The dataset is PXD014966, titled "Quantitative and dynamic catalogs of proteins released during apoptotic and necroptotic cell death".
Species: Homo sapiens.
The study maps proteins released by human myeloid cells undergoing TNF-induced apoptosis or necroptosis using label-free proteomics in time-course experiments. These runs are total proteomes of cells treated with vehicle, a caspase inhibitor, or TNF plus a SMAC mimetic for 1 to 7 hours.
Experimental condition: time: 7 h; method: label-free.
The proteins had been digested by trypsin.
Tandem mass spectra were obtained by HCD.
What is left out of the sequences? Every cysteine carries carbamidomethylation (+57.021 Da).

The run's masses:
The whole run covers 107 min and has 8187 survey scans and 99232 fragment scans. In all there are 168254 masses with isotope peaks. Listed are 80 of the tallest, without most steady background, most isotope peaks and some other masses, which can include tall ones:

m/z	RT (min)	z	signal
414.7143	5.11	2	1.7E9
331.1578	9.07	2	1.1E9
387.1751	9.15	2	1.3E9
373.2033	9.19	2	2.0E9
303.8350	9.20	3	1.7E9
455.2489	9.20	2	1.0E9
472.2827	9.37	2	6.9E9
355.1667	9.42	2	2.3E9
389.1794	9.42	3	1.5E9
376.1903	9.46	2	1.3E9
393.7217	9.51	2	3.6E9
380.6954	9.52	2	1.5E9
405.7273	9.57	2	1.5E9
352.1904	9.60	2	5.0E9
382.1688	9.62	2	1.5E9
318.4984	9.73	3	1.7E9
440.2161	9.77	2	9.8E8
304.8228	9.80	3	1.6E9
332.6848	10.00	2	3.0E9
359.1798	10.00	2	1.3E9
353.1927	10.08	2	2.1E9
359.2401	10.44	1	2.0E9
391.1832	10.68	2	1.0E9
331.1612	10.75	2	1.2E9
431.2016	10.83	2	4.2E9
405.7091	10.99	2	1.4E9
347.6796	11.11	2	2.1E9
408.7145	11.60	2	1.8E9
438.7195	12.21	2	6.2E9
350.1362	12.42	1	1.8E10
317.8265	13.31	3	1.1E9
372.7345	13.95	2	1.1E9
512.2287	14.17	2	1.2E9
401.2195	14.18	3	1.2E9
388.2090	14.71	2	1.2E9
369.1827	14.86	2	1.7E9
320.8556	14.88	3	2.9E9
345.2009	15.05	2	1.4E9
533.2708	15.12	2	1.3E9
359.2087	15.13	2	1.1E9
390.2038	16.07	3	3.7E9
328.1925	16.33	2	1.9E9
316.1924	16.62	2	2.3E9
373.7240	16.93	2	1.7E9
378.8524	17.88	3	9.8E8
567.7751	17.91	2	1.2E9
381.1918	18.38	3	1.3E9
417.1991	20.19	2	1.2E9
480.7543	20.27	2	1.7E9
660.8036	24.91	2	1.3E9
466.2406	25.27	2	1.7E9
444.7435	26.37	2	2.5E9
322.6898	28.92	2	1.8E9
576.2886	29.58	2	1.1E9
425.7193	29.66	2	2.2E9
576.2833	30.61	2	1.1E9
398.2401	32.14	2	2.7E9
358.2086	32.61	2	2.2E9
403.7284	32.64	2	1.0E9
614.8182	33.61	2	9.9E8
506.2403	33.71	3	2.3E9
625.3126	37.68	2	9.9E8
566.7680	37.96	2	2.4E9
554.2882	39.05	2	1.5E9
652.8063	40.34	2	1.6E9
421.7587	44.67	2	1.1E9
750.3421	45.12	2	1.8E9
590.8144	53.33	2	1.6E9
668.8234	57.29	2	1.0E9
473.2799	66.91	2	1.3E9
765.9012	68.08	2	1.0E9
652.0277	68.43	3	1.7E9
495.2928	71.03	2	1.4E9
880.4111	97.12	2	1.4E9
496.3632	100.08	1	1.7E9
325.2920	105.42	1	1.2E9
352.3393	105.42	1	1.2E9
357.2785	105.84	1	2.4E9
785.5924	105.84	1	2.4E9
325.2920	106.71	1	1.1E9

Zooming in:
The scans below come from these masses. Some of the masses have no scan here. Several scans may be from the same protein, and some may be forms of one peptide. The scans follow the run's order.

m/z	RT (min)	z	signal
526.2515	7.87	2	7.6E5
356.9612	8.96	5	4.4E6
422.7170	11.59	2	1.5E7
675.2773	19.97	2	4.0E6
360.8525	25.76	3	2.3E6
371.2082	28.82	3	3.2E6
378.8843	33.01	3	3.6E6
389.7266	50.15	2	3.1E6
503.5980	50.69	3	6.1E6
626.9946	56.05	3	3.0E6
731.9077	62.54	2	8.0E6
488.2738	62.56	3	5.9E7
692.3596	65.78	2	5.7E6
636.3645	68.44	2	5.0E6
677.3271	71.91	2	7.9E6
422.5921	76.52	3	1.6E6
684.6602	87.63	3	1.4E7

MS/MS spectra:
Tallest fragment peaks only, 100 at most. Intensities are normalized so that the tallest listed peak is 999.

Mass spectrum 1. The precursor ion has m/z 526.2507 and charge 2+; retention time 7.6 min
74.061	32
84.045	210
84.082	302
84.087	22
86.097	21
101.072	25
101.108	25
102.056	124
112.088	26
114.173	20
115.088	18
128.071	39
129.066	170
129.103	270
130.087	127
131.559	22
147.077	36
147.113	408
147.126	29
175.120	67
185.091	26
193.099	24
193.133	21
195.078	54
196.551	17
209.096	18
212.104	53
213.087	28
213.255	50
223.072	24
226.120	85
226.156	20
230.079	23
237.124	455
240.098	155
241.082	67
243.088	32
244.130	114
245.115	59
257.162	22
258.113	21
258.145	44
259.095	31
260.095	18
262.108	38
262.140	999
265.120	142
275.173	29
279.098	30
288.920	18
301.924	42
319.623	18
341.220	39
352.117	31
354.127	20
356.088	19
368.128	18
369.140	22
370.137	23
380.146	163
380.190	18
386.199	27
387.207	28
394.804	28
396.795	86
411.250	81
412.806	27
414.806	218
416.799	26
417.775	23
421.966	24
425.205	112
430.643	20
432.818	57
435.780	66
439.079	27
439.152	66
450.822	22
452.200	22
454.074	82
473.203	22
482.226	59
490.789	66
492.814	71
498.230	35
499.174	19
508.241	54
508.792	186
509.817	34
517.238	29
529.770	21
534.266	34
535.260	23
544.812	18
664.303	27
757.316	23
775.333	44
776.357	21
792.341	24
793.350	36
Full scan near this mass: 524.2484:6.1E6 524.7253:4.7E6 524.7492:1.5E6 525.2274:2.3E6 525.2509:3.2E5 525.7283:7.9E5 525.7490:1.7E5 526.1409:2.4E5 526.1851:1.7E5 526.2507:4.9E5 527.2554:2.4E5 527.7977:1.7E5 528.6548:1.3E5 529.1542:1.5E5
Fragment ions: {"147.113": "y1", "84.082": "imm K-17", "129.103": "y1-18", "84.045": "imm E-18", "130.087": "y1-17", "102.056": "imm E", "258.145": "y2-17", "275.173": "y2", "664.303": "y5", "101.108": "a1", "101.072": "imm Q", "535.260": "y4", "257.162": "b2"}
Matches:
#1 KQMEEMQK (high)
From: SUN domain-containing ossification factor (SUCO, Q9UBS9)

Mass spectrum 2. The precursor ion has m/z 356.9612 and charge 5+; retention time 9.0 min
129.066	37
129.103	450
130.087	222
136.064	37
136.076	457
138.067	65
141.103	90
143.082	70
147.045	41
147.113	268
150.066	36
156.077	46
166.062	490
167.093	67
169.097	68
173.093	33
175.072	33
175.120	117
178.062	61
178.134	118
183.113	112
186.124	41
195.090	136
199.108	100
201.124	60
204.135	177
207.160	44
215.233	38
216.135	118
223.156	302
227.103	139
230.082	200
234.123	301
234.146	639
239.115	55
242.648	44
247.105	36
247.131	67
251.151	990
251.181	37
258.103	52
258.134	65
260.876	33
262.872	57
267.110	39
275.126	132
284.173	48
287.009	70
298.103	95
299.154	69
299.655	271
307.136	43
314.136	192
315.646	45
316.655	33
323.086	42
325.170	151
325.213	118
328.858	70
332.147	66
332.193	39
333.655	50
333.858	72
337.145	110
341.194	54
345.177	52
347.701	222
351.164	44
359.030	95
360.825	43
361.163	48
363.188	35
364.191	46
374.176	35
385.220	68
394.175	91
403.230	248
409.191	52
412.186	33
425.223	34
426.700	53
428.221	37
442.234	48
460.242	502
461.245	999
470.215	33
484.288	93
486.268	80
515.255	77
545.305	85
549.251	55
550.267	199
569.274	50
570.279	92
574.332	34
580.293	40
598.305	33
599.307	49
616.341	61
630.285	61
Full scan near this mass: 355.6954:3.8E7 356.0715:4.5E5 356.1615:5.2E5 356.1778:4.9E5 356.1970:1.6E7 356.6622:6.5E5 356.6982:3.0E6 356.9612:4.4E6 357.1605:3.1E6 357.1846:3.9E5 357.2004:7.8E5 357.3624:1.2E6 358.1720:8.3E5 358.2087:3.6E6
Fragment ions: {"129.103": "y1-18", "147.113": "y1", "130.087": "y1-17", "314.136": "b3-18", "204.135": "y2", "195.090": "b2", "337.145": "b8^3+", "515.255": "y5", "167.093": "a2", "332.147": "b3", "258.134": "y5^2+", "630.285": "y6", "341.194": "y3", "361.163": "b9^3+ M+1", "315.646": "y6^2+", "351.164": "y7^2+", "360.825": "b9^3+", "307.136": "y6-17^2+", "186.124": "y2-18", "428.221": "y4"}
Matches:
#1 GHHHHHHEAADSSHGK (high)
From: Putative RNA-binding protein 15B (RBM15B, Q8NDT2)

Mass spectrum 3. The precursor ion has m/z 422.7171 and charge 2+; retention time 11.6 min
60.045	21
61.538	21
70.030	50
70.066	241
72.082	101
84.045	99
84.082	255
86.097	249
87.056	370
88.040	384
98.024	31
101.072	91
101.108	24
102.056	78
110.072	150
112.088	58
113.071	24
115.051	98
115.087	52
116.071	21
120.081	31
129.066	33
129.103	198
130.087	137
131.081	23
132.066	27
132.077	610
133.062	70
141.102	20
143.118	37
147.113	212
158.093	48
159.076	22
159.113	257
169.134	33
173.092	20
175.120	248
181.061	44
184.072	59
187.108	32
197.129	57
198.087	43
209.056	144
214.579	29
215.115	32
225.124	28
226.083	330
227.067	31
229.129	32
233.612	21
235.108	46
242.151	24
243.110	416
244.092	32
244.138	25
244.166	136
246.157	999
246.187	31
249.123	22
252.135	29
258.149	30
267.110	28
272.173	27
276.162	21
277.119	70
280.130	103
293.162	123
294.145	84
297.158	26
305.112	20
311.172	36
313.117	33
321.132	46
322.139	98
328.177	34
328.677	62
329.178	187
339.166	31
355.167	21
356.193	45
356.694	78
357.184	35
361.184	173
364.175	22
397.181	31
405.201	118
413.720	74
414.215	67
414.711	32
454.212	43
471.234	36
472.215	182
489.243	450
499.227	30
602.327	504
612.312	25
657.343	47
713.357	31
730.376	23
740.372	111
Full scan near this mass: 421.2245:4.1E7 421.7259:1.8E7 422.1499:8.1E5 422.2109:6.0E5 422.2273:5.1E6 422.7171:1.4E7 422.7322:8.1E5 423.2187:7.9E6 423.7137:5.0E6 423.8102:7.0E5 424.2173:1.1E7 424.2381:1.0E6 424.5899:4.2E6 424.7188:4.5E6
Fragment ions: {"246.157": "y2", "602.327": "y5", "489.243": "y4", "243.110": "b2", "88.040": "imm D", "87.056": "a1", "226.083": "b2-17", "86.097": "imm L/I", "175.120": "y1", "472.215": "y4-17", "361.184": "y3", "84.045": "imm Q-17", "101.072": "imm Q", "356.694": "y6-18^2+", "112.088": "imm R-17", "158.093": "y1-17", "356.193": "b3", "471.234": "y4-18", "357.184": "y6-17^2+", "215.115": "a2", "244.092": "int. QD", "229.129": "y2-17", "339.166": "b3-17", "713.357": "y6-17", "242.151": "int. QI"}
Matches:
#1 NQIQDAR (very high)
From: Guanine nucleotide-binding protein subunit beta-4 (GNB4, Q9HAV0)

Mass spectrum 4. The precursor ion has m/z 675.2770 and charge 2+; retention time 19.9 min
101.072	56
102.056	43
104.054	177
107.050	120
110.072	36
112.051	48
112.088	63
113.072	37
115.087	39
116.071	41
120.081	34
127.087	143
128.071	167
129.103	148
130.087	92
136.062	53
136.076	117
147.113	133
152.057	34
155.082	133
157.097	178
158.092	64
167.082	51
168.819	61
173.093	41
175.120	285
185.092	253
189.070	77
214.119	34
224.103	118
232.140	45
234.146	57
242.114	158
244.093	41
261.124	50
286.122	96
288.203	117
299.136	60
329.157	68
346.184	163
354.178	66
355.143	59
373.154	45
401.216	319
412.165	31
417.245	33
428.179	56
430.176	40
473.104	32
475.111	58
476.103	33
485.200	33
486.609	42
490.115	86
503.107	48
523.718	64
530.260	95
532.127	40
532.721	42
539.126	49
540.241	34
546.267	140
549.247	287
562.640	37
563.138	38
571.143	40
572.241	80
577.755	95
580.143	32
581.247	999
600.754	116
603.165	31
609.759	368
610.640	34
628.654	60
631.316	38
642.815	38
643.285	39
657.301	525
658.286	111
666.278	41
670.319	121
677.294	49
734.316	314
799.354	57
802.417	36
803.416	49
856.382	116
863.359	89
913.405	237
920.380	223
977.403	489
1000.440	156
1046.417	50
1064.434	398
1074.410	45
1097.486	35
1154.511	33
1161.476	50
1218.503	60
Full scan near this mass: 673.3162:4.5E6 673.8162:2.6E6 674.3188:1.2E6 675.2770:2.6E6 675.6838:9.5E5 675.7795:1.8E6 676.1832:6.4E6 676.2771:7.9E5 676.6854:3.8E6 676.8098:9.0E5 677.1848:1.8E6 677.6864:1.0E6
Fragment ions: {"581.247": "y11^2+", "977.403": "y9", "1064.434": "y10", "609.759": "y12^2+", "401.216": "y3", "734.316": "y6", "549.247": "y11-64^2+", "175.120": "y1", "185.092": "int. PS", "913.405": "y9-64", "920.380": "y8", "157.097": "int. PS-28", "104.054": "imm M", "242.114": "int. GPS", "1000.440": "y10-64", "127.087": "int. GP-28", "155.082": "int. GP", "670.319": "y6-64", "224.103": "int. GPS-18", "856.382": "y8-64", "600.754": "y12-18^2+", "286.122": "b3", "530.260": "y4", "577.755": "y12-64^2+", "863.359": "y7", "572.241": "y11-18^2+", "189.070": "b2", "158.092": "y1-17", "523.718": "y10-18^2+", "112.088": "imm R-17", "299.136": "int. GPSG", "1218.503": "y12", "355.143": "b4-18", "428.179": "int. PSGGE", "167.082": "int. PS-18", "1046.417": "y10-18", "677.294": "y5", "373.154": "b4", "102.056": "imm E", "532.721": "y10^2+", "244.093": "int. GGE", "666.278": "p-18^2+", "430.176": "b5", "1097.486": "y11-64", "1154.511": "y12-64", "485.200": "int. PSGGEG", "412.165": "b5-18"}
Matches:
#1 MGPSGGEGM(ox)EPER (very high)
From: LIM and SH3 domain protein 1 (LASP1, Q14847)

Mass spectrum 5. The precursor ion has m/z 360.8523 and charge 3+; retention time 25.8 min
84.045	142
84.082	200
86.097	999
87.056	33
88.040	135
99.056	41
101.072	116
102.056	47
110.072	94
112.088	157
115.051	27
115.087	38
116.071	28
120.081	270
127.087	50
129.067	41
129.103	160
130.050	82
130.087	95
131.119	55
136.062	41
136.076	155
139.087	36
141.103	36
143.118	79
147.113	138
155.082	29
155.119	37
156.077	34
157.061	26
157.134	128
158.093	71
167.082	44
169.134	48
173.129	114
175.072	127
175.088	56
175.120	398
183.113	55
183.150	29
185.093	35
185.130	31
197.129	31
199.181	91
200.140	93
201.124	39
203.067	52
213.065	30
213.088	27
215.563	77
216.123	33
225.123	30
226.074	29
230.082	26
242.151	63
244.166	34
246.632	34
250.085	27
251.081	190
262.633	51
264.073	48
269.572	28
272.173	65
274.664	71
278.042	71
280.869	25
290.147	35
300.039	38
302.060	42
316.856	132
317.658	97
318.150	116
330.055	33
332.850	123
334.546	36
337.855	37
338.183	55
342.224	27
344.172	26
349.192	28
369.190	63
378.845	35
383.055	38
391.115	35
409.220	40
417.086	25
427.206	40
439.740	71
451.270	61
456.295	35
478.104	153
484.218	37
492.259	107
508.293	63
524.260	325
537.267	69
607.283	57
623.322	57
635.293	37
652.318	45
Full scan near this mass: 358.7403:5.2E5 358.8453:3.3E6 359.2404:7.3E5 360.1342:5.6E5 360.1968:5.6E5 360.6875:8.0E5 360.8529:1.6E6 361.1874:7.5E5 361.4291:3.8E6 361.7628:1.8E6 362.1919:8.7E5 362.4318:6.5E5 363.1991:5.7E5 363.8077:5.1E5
Fragment ions: {"86.097": "imm L/I", "175.120": "y1", "524.260": "y4", "112.088": "imm R-17", "84.045": "imm Q-17", "88.040": "a1", "175.072": "a2", "318.150": "y5-17^2+", "101.072": "imm Q", "317.658": "y5-18^2+", "110.072": "imm H", "158.093": "y1-17", "203.067": "b2", "262.633": "y4^2+", "652.318": "y5", "427.206": "y3", "635.293": "y5-17", "290.147": "y2"}
Matches:
#1 DSLIQPHDR (very high)
From: Inner nuclear membrane protein Man1 (LEMD3, Q9Y2U8)

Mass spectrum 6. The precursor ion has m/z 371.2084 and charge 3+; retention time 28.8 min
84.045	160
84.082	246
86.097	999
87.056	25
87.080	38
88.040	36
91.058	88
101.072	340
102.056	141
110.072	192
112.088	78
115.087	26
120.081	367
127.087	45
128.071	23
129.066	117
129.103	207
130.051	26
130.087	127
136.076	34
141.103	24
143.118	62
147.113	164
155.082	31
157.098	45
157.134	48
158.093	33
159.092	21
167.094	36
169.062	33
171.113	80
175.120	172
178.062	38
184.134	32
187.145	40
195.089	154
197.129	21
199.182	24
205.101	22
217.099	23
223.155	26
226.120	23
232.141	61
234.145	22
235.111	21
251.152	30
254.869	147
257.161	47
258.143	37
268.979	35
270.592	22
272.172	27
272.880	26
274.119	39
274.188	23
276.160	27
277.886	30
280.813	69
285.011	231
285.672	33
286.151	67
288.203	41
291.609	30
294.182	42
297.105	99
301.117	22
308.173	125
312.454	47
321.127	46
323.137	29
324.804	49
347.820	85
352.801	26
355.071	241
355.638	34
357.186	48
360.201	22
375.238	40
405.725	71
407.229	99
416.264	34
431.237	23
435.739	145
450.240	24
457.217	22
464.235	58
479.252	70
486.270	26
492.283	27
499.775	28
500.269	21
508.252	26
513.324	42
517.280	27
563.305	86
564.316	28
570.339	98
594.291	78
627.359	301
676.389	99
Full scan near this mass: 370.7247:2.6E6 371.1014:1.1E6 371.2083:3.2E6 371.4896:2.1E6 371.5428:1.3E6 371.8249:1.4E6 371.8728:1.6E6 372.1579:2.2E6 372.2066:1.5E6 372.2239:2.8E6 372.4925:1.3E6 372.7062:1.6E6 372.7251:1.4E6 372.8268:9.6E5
Fragment ions: {"86.097": "imm L/I", "101.072": "a2", "84.082": "imm K-17", "129.103": "y1-18", "110.072": "imm H", "147.113": "y1", "84.045": "imm E-18", "435.739": "y8^2+", "102.056": "imm E", "130.087": "y1-17", "308.173": "int. IGH", "129.066": "b2", "676.389": "y6", "407.229": "y7^2+", "563.305": "y5", "464.235": "y4", "258.143": "y2-18", "492.283": "y9^2+", "276.160": "y2"}
Matches:
#1 GAIGHIVSTEK (very high)
From: WD repeat- and FYVE domain-containing protein 4 (WDFY4, Q6ZS81)

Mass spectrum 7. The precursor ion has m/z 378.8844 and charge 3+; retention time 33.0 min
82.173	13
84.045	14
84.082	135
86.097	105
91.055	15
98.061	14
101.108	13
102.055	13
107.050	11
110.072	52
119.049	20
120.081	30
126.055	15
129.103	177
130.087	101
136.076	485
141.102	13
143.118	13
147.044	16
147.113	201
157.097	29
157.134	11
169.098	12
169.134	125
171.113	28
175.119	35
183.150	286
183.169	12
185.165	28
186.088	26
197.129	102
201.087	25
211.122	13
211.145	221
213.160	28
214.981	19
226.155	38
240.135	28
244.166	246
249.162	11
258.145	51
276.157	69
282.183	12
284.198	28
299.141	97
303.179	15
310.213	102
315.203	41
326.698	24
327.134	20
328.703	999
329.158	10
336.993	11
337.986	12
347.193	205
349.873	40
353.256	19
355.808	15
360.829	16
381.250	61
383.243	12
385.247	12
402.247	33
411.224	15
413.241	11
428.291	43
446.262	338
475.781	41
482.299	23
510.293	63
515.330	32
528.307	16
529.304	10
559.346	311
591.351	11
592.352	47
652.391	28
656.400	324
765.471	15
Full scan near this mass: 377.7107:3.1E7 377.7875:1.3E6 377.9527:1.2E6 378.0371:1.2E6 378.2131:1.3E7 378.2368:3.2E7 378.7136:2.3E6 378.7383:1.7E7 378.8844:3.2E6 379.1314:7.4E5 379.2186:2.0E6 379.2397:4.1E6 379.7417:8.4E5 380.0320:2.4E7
Fragment ions: {"86.097": "imm L/I", "110.072": "imm H", "475.781": "y8^2+", "349.873": "y9^3+", "175.119": "y1", "402.247": "y3", "515.330": "y4", "157.097": "a2", "652.391": "y5", "326.698": "y5^2+", "765.471": "y6", "303.179": "y2", "84.045": "imm Q-17", "383.243": "y6^2+"}
Matches:
#1 SPGQIHLVQR (high)
From: Phosphatidylinositol 4,5-bisphosphate 3-kinase catalytic subunit gamma isoform (PIK3CG, P48736)

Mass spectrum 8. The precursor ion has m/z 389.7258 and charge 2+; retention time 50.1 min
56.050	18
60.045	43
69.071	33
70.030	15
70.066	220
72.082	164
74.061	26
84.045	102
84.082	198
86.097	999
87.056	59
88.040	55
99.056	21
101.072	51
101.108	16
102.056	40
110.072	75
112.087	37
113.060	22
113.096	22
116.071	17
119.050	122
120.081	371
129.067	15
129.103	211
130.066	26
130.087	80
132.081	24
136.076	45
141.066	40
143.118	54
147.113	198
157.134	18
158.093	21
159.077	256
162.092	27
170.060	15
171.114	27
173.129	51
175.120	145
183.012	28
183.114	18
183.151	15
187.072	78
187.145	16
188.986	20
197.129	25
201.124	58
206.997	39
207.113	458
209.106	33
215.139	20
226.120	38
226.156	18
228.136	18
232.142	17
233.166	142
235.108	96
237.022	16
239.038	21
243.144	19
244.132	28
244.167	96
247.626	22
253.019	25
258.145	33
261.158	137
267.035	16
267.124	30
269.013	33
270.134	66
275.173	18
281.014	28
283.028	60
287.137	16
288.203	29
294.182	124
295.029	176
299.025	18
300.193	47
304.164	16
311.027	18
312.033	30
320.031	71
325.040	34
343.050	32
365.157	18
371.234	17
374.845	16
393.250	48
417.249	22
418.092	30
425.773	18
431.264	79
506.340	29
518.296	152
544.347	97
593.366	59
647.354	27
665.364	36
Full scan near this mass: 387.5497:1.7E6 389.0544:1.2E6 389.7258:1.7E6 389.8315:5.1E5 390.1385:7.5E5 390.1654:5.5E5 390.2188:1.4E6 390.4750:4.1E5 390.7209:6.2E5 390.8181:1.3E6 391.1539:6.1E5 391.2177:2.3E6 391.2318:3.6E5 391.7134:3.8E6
Fragment ions: {"86.097": "imm L/I", "207.113": "a2", "120.081": "imm F", "129.103": "y1-18", "147.113": "y1", "84.082": "imm K-17", "518.296": "b5", "261.158": "y2", "544.347": "y5", "235.108": "b2", "130.087": "y1-17", "431.264": "y4", "87.056": "imm N", "60.045": "a1", "244.132": "y2-17", "243.144": "y2-18", "101.108": "imm K"}
Matches:
#1 SFLGINK (high)
From: Phosphatidylinositol 4,5-bisphosphate 3-kinase catalytic subunit gamma isoform (PIK3CG, P48736)

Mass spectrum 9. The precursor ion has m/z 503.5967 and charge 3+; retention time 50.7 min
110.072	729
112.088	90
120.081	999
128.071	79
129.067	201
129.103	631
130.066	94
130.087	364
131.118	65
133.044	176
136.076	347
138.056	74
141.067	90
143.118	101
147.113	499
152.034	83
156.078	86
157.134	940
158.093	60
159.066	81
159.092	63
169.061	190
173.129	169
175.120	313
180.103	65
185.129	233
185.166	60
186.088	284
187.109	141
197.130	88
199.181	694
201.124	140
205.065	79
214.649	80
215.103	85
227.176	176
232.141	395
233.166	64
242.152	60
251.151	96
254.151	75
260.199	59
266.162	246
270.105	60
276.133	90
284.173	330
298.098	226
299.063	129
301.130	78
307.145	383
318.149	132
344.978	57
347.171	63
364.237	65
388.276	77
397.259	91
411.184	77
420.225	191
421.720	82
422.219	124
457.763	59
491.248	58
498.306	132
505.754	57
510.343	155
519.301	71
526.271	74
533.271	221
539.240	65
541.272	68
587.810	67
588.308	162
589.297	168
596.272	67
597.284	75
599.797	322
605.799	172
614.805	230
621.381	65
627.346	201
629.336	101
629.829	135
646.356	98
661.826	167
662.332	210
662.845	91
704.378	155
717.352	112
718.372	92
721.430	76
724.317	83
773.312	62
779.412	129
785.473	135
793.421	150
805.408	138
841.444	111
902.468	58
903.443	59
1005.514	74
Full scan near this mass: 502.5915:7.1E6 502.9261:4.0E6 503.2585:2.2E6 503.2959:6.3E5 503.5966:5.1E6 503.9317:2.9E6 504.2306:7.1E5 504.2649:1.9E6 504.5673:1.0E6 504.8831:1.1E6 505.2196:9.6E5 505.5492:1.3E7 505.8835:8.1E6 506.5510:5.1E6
Fragment ions: {"120.081": "imm F", "110.072": "imm H", "129.103": "y1-18", "147.113": "y1", "130.087": "y1-17", "284.173": "y2", "186.088": "b2", "266.162": "y2-18", "169.061": "b2-17", "133.044": "imm C(cam)", "510.343": "y4", "785.473": "y6", "397.259": "y3", "724.317": "b6", "411.184": "int. CHL", "596.272": "b5", "539.240": "int. QCHL", "364.237": "int. LIH", "621.381": "y5-17", "158.093": "a2"}
Matches:
#1 GQCHLQFQLIHK (very high)
From: Protein unc-13 homolog D (UNC13D, Q70J99)

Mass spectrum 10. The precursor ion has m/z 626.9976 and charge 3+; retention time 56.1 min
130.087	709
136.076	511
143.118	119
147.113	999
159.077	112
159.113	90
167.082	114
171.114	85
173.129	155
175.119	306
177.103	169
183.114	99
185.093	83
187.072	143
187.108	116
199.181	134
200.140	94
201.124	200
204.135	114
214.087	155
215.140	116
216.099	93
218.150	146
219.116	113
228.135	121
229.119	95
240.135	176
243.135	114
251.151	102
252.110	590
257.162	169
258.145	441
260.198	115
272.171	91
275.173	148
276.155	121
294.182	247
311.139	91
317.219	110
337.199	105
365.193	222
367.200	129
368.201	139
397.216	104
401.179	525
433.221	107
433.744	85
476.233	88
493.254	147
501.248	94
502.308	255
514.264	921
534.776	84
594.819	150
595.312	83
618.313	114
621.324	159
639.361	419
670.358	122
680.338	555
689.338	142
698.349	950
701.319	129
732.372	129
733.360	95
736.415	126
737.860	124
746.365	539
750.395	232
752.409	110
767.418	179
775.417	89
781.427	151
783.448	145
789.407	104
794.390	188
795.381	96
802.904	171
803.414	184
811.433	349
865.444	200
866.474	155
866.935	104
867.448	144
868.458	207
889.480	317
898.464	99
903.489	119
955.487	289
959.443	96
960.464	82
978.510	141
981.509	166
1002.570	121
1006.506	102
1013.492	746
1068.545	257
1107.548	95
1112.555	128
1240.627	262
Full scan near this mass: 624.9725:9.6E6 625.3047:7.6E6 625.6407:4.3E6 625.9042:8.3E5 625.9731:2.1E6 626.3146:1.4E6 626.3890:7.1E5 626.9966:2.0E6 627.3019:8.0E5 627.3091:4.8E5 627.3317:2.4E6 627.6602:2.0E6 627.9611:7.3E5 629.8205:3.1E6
Fragment ions: {"147.113": "y1", "698.349": "b6", "514.264": "b4", "1013.492": "b9", "130.087": "y1-17", "252.110": "int. HN", "680.338": "b6-18", "746.365": "b13^2+", "401.179": "b3", "258.145": "y2-17", "639.361": "y5", "811.433": "b7", "1240.627": "b11", "1068.545": "y9", "750.395": "y6-17", "365.193": "int. VQH", "201.124": "int. SL", "767.418": "y6", "802.904": "b14^2+", "257.162": "y2-18", "981.509": "y8", "621.324": "p-17^3+", "173.129": "int. SL-28", "275.173": "y2", "493.254": "int. QHNI", "689.338": "b12^2+", "1112.555": "b10", "670.358": "a6", "228.135": "int. VQ", "167.082": "int. PS-18", "397.216": "b7-18^2+", "866.935": "b15^2+", "183.114": "int. SL-18", "898.464": "b8", "229.119": "int. DL", "200.140": "int. VQ-28", "433.744": "y7^2+", "534.776": "y9^2+", "185.093": "int. PS"}
Matches:
#1 REDLPSLSDVQHNIQK (high)
From: WD repeat- and FYVE domain-containing protein 4 (WDFY4, Q6ZS81)

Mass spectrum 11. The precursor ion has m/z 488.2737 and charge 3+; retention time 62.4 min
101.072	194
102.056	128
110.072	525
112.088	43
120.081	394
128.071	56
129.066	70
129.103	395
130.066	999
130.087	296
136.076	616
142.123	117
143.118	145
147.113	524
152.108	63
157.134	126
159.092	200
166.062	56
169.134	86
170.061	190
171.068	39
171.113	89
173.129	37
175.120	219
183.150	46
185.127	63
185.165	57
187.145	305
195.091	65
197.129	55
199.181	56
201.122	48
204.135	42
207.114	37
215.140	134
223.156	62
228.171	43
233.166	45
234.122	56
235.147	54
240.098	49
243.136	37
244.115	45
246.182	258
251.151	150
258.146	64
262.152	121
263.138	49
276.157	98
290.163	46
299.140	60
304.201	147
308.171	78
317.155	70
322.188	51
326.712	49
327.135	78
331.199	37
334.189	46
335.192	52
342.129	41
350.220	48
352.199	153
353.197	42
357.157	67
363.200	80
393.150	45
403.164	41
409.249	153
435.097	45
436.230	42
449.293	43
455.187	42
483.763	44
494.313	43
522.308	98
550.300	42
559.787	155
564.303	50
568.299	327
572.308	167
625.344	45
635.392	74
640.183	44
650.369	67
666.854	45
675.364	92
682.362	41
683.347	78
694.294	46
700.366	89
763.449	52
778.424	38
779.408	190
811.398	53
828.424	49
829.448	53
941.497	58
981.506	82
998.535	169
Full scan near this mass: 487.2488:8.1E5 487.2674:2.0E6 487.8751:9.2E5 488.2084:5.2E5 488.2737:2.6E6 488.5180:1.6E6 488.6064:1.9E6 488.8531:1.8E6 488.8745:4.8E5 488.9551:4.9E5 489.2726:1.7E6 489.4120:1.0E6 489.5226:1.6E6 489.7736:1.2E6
Fragment ions: {"136.076": "imm Y", "110.072": "imm H", "147.113": "y1", "129.103": "y1-18", "568.299": "y9^2+", "187.145": "a2", "130.087": "y1-17", "246.182": "y2", "101.072": "imm Q", "998.535": "y8", "572.308": "y4", "559.787": "y9-17^2+", "352.199": "int. TLH", "409.249": "y3", "215.140": "b2", "522.308": "b5", "675.364": "y11^2+", "700.366": "y5", "981.506": "y8-17", "683.347": "y5-17", "308.171": "int. LHG", "635.392": "b6", "941.497": "y7", "197.129": "b2-18", "811.398": "y6-17", "763.449": "b7", "828.424": "y6", "334.189": "int. TLH-18", "666.854": "y11-17^2+", "494.313": "a5", "228.171": "y2-18", "436.230": "int. HGLQ"}
Matches:
#1 LTLHGLQQYYVK (very high)
From: Spliceosome RNA helicase DDX39B (DDX39B, Q13838) (or a close relative)

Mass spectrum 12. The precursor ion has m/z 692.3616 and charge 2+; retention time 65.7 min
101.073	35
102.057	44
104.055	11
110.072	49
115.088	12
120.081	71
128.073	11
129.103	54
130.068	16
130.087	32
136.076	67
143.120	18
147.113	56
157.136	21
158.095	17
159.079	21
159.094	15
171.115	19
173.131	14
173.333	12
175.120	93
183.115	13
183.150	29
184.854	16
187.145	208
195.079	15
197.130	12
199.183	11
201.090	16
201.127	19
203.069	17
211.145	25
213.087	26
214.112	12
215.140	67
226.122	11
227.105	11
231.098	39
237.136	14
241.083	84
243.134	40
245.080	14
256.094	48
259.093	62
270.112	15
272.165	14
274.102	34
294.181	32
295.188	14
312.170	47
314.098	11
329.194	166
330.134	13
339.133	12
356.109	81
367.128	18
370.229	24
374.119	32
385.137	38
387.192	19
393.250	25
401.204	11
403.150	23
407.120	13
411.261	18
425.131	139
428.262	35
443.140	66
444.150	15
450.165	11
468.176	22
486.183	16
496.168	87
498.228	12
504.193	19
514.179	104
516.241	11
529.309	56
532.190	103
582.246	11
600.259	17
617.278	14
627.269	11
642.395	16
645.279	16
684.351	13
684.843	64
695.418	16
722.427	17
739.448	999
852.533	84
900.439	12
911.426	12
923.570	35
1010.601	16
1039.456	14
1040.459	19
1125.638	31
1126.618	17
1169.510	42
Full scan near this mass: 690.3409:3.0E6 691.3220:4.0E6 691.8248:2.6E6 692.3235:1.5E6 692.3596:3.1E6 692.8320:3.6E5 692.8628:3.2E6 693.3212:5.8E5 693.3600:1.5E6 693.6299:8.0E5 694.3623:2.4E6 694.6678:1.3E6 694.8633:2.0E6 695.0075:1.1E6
Fragment ions: {"739.448": "y7", "187.145": "int. IT-28", "329.194": "y3", "514.179": "b5-18", "532.190": "b5", "175.120": "y1", "241.083": "b2-18", "852.533": "y8", "356.109": "b3-18", "215.140": "int. IT", "443.140": "b4-18", "259.093": "b2", "529.309": "y5", "256.094": "int. DSA-18", "312.170": "y3-17", "231.098": "a2", "428.262": "y4", "923.570": "y9", "274.102": "int. DSA", "374.119": "b3", "1125.638": "y11", "183.150": "int. IP-28", "211.145": "int. IP", "370.229": "y7^2+", "159.079": "int. SA", "504.193": "a5", "411.261": "int. PITV", "158.095": "y1-17", "203.069": "int. DS", "722.427": "y7-17", "645.279": "b6", "642.395": "y6", "1010.601": "y10", "617.278": "a6", "197.130": "int. VP", "627.269": "b6-18"}
Matches:
#1 EEDSAIPITVPGR (very high)
From: AT-rich interactive domain-containing protein 3A (ARID3A, Q99856)

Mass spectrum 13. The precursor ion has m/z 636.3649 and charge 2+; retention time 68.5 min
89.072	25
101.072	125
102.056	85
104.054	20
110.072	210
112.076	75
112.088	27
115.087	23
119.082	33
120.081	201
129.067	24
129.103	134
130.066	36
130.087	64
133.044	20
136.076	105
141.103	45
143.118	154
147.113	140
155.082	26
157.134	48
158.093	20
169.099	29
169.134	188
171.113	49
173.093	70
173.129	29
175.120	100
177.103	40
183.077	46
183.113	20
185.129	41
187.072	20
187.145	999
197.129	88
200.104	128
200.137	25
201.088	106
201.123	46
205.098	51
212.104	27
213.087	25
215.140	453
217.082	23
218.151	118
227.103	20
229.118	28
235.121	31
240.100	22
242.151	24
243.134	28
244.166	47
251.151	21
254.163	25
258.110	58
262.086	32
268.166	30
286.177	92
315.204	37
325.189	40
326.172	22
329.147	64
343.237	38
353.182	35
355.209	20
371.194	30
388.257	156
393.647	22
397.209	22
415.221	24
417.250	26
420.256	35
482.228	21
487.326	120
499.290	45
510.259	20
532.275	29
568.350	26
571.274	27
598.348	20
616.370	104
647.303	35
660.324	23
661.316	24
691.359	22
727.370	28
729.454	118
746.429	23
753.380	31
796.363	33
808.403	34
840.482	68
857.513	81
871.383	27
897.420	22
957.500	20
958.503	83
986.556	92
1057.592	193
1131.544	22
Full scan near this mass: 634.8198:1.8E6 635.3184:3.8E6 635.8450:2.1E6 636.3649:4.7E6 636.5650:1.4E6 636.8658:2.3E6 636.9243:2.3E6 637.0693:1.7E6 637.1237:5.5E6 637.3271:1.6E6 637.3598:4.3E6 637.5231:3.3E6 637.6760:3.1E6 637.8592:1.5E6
Fragment ions: {"187.145": "a2", "215.140": "b2", "1057.592": "y10", "388.257": "y4", "143.118": "int. GI-28", "147.113": "y1", "129.103": "y1-18", "101.072": "imm Q", "487.326": "y5", "218.151": "y2", "729.454": "y7", "201.088": "int. AE", "616.370": "y6", "286.177": "b3", "986.556": "y9", "197.129": "b2-18", "102.056": "imm E", "857.513": "y8", "173.093": "int. AE-28", "840.482": "y8-17", "329.147": "int. AEQ", "130.087": "y1-17", "258.110": "int. EQ", "171.113": "int. GI", "157.134": "int. LA-28", "201.123": "y2-17", "183.077": "int. AE-18", "185.129": "int. LA", "420.256": "y8-18^2+", "353.182": "int. EQL-18", "371.194": "int. EQL", "268.166": "b3-18", "243.134": "int. LE", "229.118": "int. EV", "242.151": "int. QL", "415.221": "b4", "397.209": "b4-18", "240.100": "int. EQ-18"}
Matches:
#1 TLAEQLEVGIAK (very high)
From: Protein unc-13 homolog D (UNC13D, Q70J99)
Apparently also in the isolation window: RPTPNDDTLDEGVGLVHSNIATEHIPSPAK (5+), giving b2 254.163, y3 315.204, b3 355.209, y5 499.290, b7 796.363

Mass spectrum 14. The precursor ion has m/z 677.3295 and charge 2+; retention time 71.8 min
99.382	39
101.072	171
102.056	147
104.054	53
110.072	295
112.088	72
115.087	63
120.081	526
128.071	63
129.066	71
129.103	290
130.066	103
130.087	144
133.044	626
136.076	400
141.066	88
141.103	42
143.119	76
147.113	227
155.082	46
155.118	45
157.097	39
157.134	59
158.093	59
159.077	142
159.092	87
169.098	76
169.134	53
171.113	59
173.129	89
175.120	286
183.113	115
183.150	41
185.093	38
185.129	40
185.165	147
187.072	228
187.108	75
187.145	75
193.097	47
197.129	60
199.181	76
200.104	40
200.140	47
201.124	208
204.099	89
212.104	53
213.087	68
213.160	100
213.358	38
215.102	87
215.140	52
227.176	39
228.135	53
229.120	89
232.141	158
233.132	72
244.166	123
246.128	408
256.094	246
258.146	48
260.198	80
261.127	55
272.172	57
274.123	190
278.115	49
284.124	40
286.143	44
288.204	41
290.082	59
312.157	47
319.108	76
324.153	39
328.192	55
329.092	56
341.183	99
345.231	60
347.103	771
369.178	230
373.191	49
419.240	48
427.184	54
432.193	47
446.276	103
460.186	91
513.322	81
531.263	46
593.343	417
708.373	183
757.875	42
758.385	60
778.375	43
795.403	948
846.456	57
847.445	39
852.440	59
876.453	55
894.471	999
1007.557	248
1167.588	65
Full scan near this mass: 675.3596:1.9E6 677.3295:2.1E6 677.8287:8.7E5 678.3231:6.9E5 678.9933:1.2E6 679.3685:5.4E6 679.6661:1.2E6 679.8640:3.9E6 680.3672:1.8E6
Fragment ions: {"894.471": "y8", "795.403": "y7", "347.103": "b3", "133.044": "imm C(cam)", "120.081": "imm F", "593.343": "y5", "246.128": "int. CI-28", "175.120": "y1", "1007.557": "y9", "187.072": "b2", "274.123": "int. CI", "708.373": "y6", "232.141": "y2", "102.056": "imm E", "185.165": "int. IV-28", "159.077": "a2", "446.276": "y4", "213.160": "int. IV", "460.186": "b4", "169.098": "int. VS-18", "143.119": "int. IG-28", "319.108": "a3", "187.108": "int. VS", "187.145": "int. TI-28", "112.088": "imm R-17", "1167.588": "y10", "345.231": "y3", "197.129": "int. TI-18", "290.082": "int. EC", "158.093": "y1-17", "171.113": "int. IG", "329.092": "b3-18", "876.453": "y8-18", "215.140": "int. TI", "373.191": "int. CIV", "432.193": "a4", "778.375": "y7-17"}
Matches:
#1 GECIVSDFTIGR (very high)
From: Nuclear pore complex protein Nup98-Nup96 (NUP98, P52948)

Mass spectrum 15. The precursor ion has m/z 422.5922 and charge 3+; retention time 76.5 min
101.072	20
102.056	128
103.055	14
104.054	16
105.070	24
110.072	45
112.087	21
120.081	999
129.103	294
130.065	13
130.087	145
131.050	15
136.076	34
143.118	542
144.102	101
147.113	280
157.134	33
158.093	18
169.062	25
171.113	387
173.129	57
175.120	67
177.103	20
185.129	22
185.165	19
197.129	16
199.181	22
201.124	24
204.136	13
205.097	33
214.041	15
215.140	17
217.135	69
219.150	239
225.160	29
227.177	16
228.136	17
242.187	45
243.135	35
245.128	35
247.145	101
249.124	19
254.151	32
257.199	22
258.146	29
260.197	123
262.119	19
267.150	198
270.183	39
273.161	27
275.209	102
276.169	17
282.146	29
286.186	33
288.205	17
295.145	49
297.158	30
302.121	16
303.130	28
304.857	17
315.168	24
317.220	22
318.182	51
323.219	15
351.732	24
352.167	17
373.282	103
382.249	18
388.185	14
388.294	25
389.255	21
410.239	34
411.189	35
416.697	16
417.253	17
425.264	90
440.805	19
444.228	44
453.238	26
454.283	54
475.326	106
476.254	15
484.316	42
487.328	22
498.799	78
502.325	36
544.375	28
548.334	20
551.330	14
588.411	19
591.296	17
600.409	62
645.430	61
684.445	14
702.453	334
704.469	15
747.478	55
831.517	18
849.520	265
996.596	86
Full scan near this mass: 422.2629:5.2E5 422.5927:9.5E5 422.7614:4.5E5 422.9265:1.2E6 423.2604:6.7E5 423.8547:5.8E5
Fragment ions: {"120.081": "imm F", "143.118": "a2", "171.113": "b2", "702.453": "y7", "129.103": "y1-18", "147.113": "y1", "849.520": "y8", "219.150": "int. VF-28", "267.150": "int. FF-28", "130.087": "y1-17", "475.326": "y4", "275.209": "y2", "247.145": "int. VF", "425.264": "y8^2+", "996.596": "y9", "498.799": "y9^2+", "645.430": "y6", "173.129": "int. LS-28", "318.182": "int. AVF", "295.145": "int. FF", "242.187": "a3", "270.183": "b3", "205.097": "int. FG", "258.146": "int. GLS", "388.294": "y3", "201.124": "int. LS", "351.732": "y7^2+", "315.168": "int. GGLS", "257.199": "y2-18", "389.255": "a4", "177.103": "int. FG-28", "548.334": "y10^2+", "588.411": "y5", "262.119": "int. FGG", "831.517": "y8-18", "417.253": "b4", "352.167": "int. FFG", "228.136": "int. GGL", "323.219": "y6^2+", "684.445": "y7-18", "551.330": "b11-18^2+"}
Matches:
#1 VAVFFGGLSIKK (very high)
From: Spliceosome RNA helicase DDX39B (DDX39B, Q13838)

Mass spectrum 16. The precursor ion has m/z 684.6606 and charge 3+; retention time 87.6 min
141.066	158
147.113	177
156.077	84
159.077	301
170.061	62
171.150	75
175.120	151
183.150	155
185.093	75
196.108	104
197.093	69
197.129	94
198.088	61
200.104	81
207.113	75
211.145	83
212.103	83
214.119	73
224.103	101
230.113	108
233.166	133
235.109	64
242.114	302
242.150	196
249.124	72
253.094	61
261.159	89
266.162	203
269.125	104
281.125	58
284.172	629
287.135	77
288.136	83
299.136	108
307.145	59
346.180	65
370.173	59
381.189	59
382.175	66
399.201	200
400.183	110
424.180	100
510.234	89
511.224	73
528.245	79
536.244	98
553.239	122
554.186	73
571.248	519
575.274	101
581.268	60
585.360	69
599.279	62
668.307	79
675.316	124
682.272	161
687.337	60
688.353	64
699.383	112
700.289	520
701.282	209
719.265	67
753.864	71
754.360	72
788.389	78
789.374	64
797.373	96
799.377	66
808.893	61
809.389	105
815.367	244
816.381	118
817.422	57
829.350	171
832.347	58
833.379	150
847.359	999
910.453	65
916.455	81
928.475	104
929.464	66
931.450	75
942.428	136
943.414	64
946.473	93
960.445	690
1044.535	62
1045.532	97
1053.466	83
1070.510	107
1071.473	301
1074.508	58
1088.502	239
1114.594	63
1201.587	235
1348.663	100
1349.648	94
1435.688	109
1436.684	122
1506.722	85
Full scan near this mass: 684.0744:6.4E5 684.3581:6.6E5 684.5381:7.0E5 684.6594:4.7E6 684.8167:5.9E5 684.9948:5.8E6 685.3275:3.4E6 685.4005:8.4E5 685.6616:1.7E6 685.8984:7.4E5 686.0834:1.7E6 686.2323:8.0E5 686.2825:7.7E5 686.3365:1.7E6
Fragment ions: {"847.359": "y7", "960.445": "y8", "284.172": "y2", "700.289": "y6", "571.248": "y5", "242.114": "b3-18", "159.077": "b2", "1071.473": "y9-17", "1088.502": "y9", "1201.587": "y10", "266.162": "y2-18", "399.201": "y3", "242.150": "int. LQ", "147.113": "y1", "829.350": "y7-18", "141.066": "b2-18", "833.379": "b9-18", "942.428": "y8-18", "233.166": "int. FL-28", "553.239": "y5-18", "1436.684": "y12 M+1", "400.183": "b5-18", "1435.688": "y12", "230.113": "int. TQ", "299.136": "b4-18", "809.389": "y14-17^2+", "269.125": "int. GTQ-18", "424.180": "y7^2+", "1348.663": "y11", "536.244": "y9-17^2+", "946.473": "b10-18", "261.159": "int. FL", "1506.722": "y13", "212.103": "int. TQ-18", "200.104": "y3^2+", "528.245": "b6-18", "287.135": "int. GTQ", "207.113": "int. SF-28", "754.360": "y13^2+ M+1", "753.864": "y13^2+", "382.175": "y3-17", "943.414": "y8-17", "235.109": "int. SF", "599.279": "b7-18", "253.094": "int. DH", "808.893": "y14-18^2+", "381.189": "y3-18"}
Matches:
#1 GTTGTQASFLQLFEGDDHK (very high)
From: Adenylosuccinate lyase (ADSL, P30566)

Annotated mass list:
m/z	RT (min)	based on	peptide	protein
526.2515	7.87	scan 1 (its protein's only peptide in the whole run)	KQMEEMQK	SUCO (rests on one peptide)
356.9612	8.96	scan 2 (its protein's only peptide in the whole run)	GHHHHHHEAADSSHGK	RBM15B (rests on one peptide)
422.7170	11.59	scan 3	NQIQDAR	GNB4
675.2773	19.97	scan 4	MGPSGGEGM(ox)EPER	LASP1
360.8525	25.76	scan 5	DSLIQPHDR	LEMD3
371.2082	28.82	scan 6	GAIGHIVSTEK	WDFY4
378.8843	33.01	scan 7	SPGQIHLVQR	PIK3CG
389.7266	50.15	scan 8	SFLGINK	PIK3CG
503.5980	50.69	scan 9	GQCHLQFQLIHK	UNC13D
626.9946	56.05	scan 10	REDLPSLSDVQHNIQK	WDFY4
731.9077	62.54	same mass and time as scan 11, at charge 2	LTLHGLQQYYVK	DDX39B (or a close relative)
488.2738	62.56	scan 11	LTLHGLQQYYVK	DDX39B (or a close relative)
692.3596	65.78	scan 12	EEDSAIPITVPGR	ARID3A
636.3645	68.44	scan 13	TLAEQLEVGIAK	UNC13D
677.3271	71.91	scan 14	GECIVSDFTIGR	NUP98
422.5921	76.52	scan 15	VAVFFGGLSIKK	DDX39B
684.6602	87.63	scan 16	GTTGTQASFLQLFEGDDHK	ADSL

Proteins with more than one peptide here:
- Scans 6 and 10: 2 peptides of WD repeat- and FYVE domain-containing protein 4 (WDFY4, Q6ZS81). These scans cover residues 2105-2120 and 2875-2885 of its 3184 residues.
- Scans 7 and 8: 2 peptides of Phosphatidylinositol 4,5-bisphosphate 3-kinase catalytic subunit gamma isoform (PIK3CG, P48736). These scans cover residues 131-140 and 974-980 of its 1102 residues.
- Scans 9 and 13: 2 peptides of Protein unc-13 homolog D (UNC13D, Q70J99). These scans cover residues 274-285 and 762-773 of its 1090 residues.
- Scans 11 and 15: 2 peptides of Spliceosome RNA helicase DDX39B (DDX39B, Q13838). These scans cover residues 145-156 and 257-268 of its 428 residues. 1 of the peptides could also come from a close relative.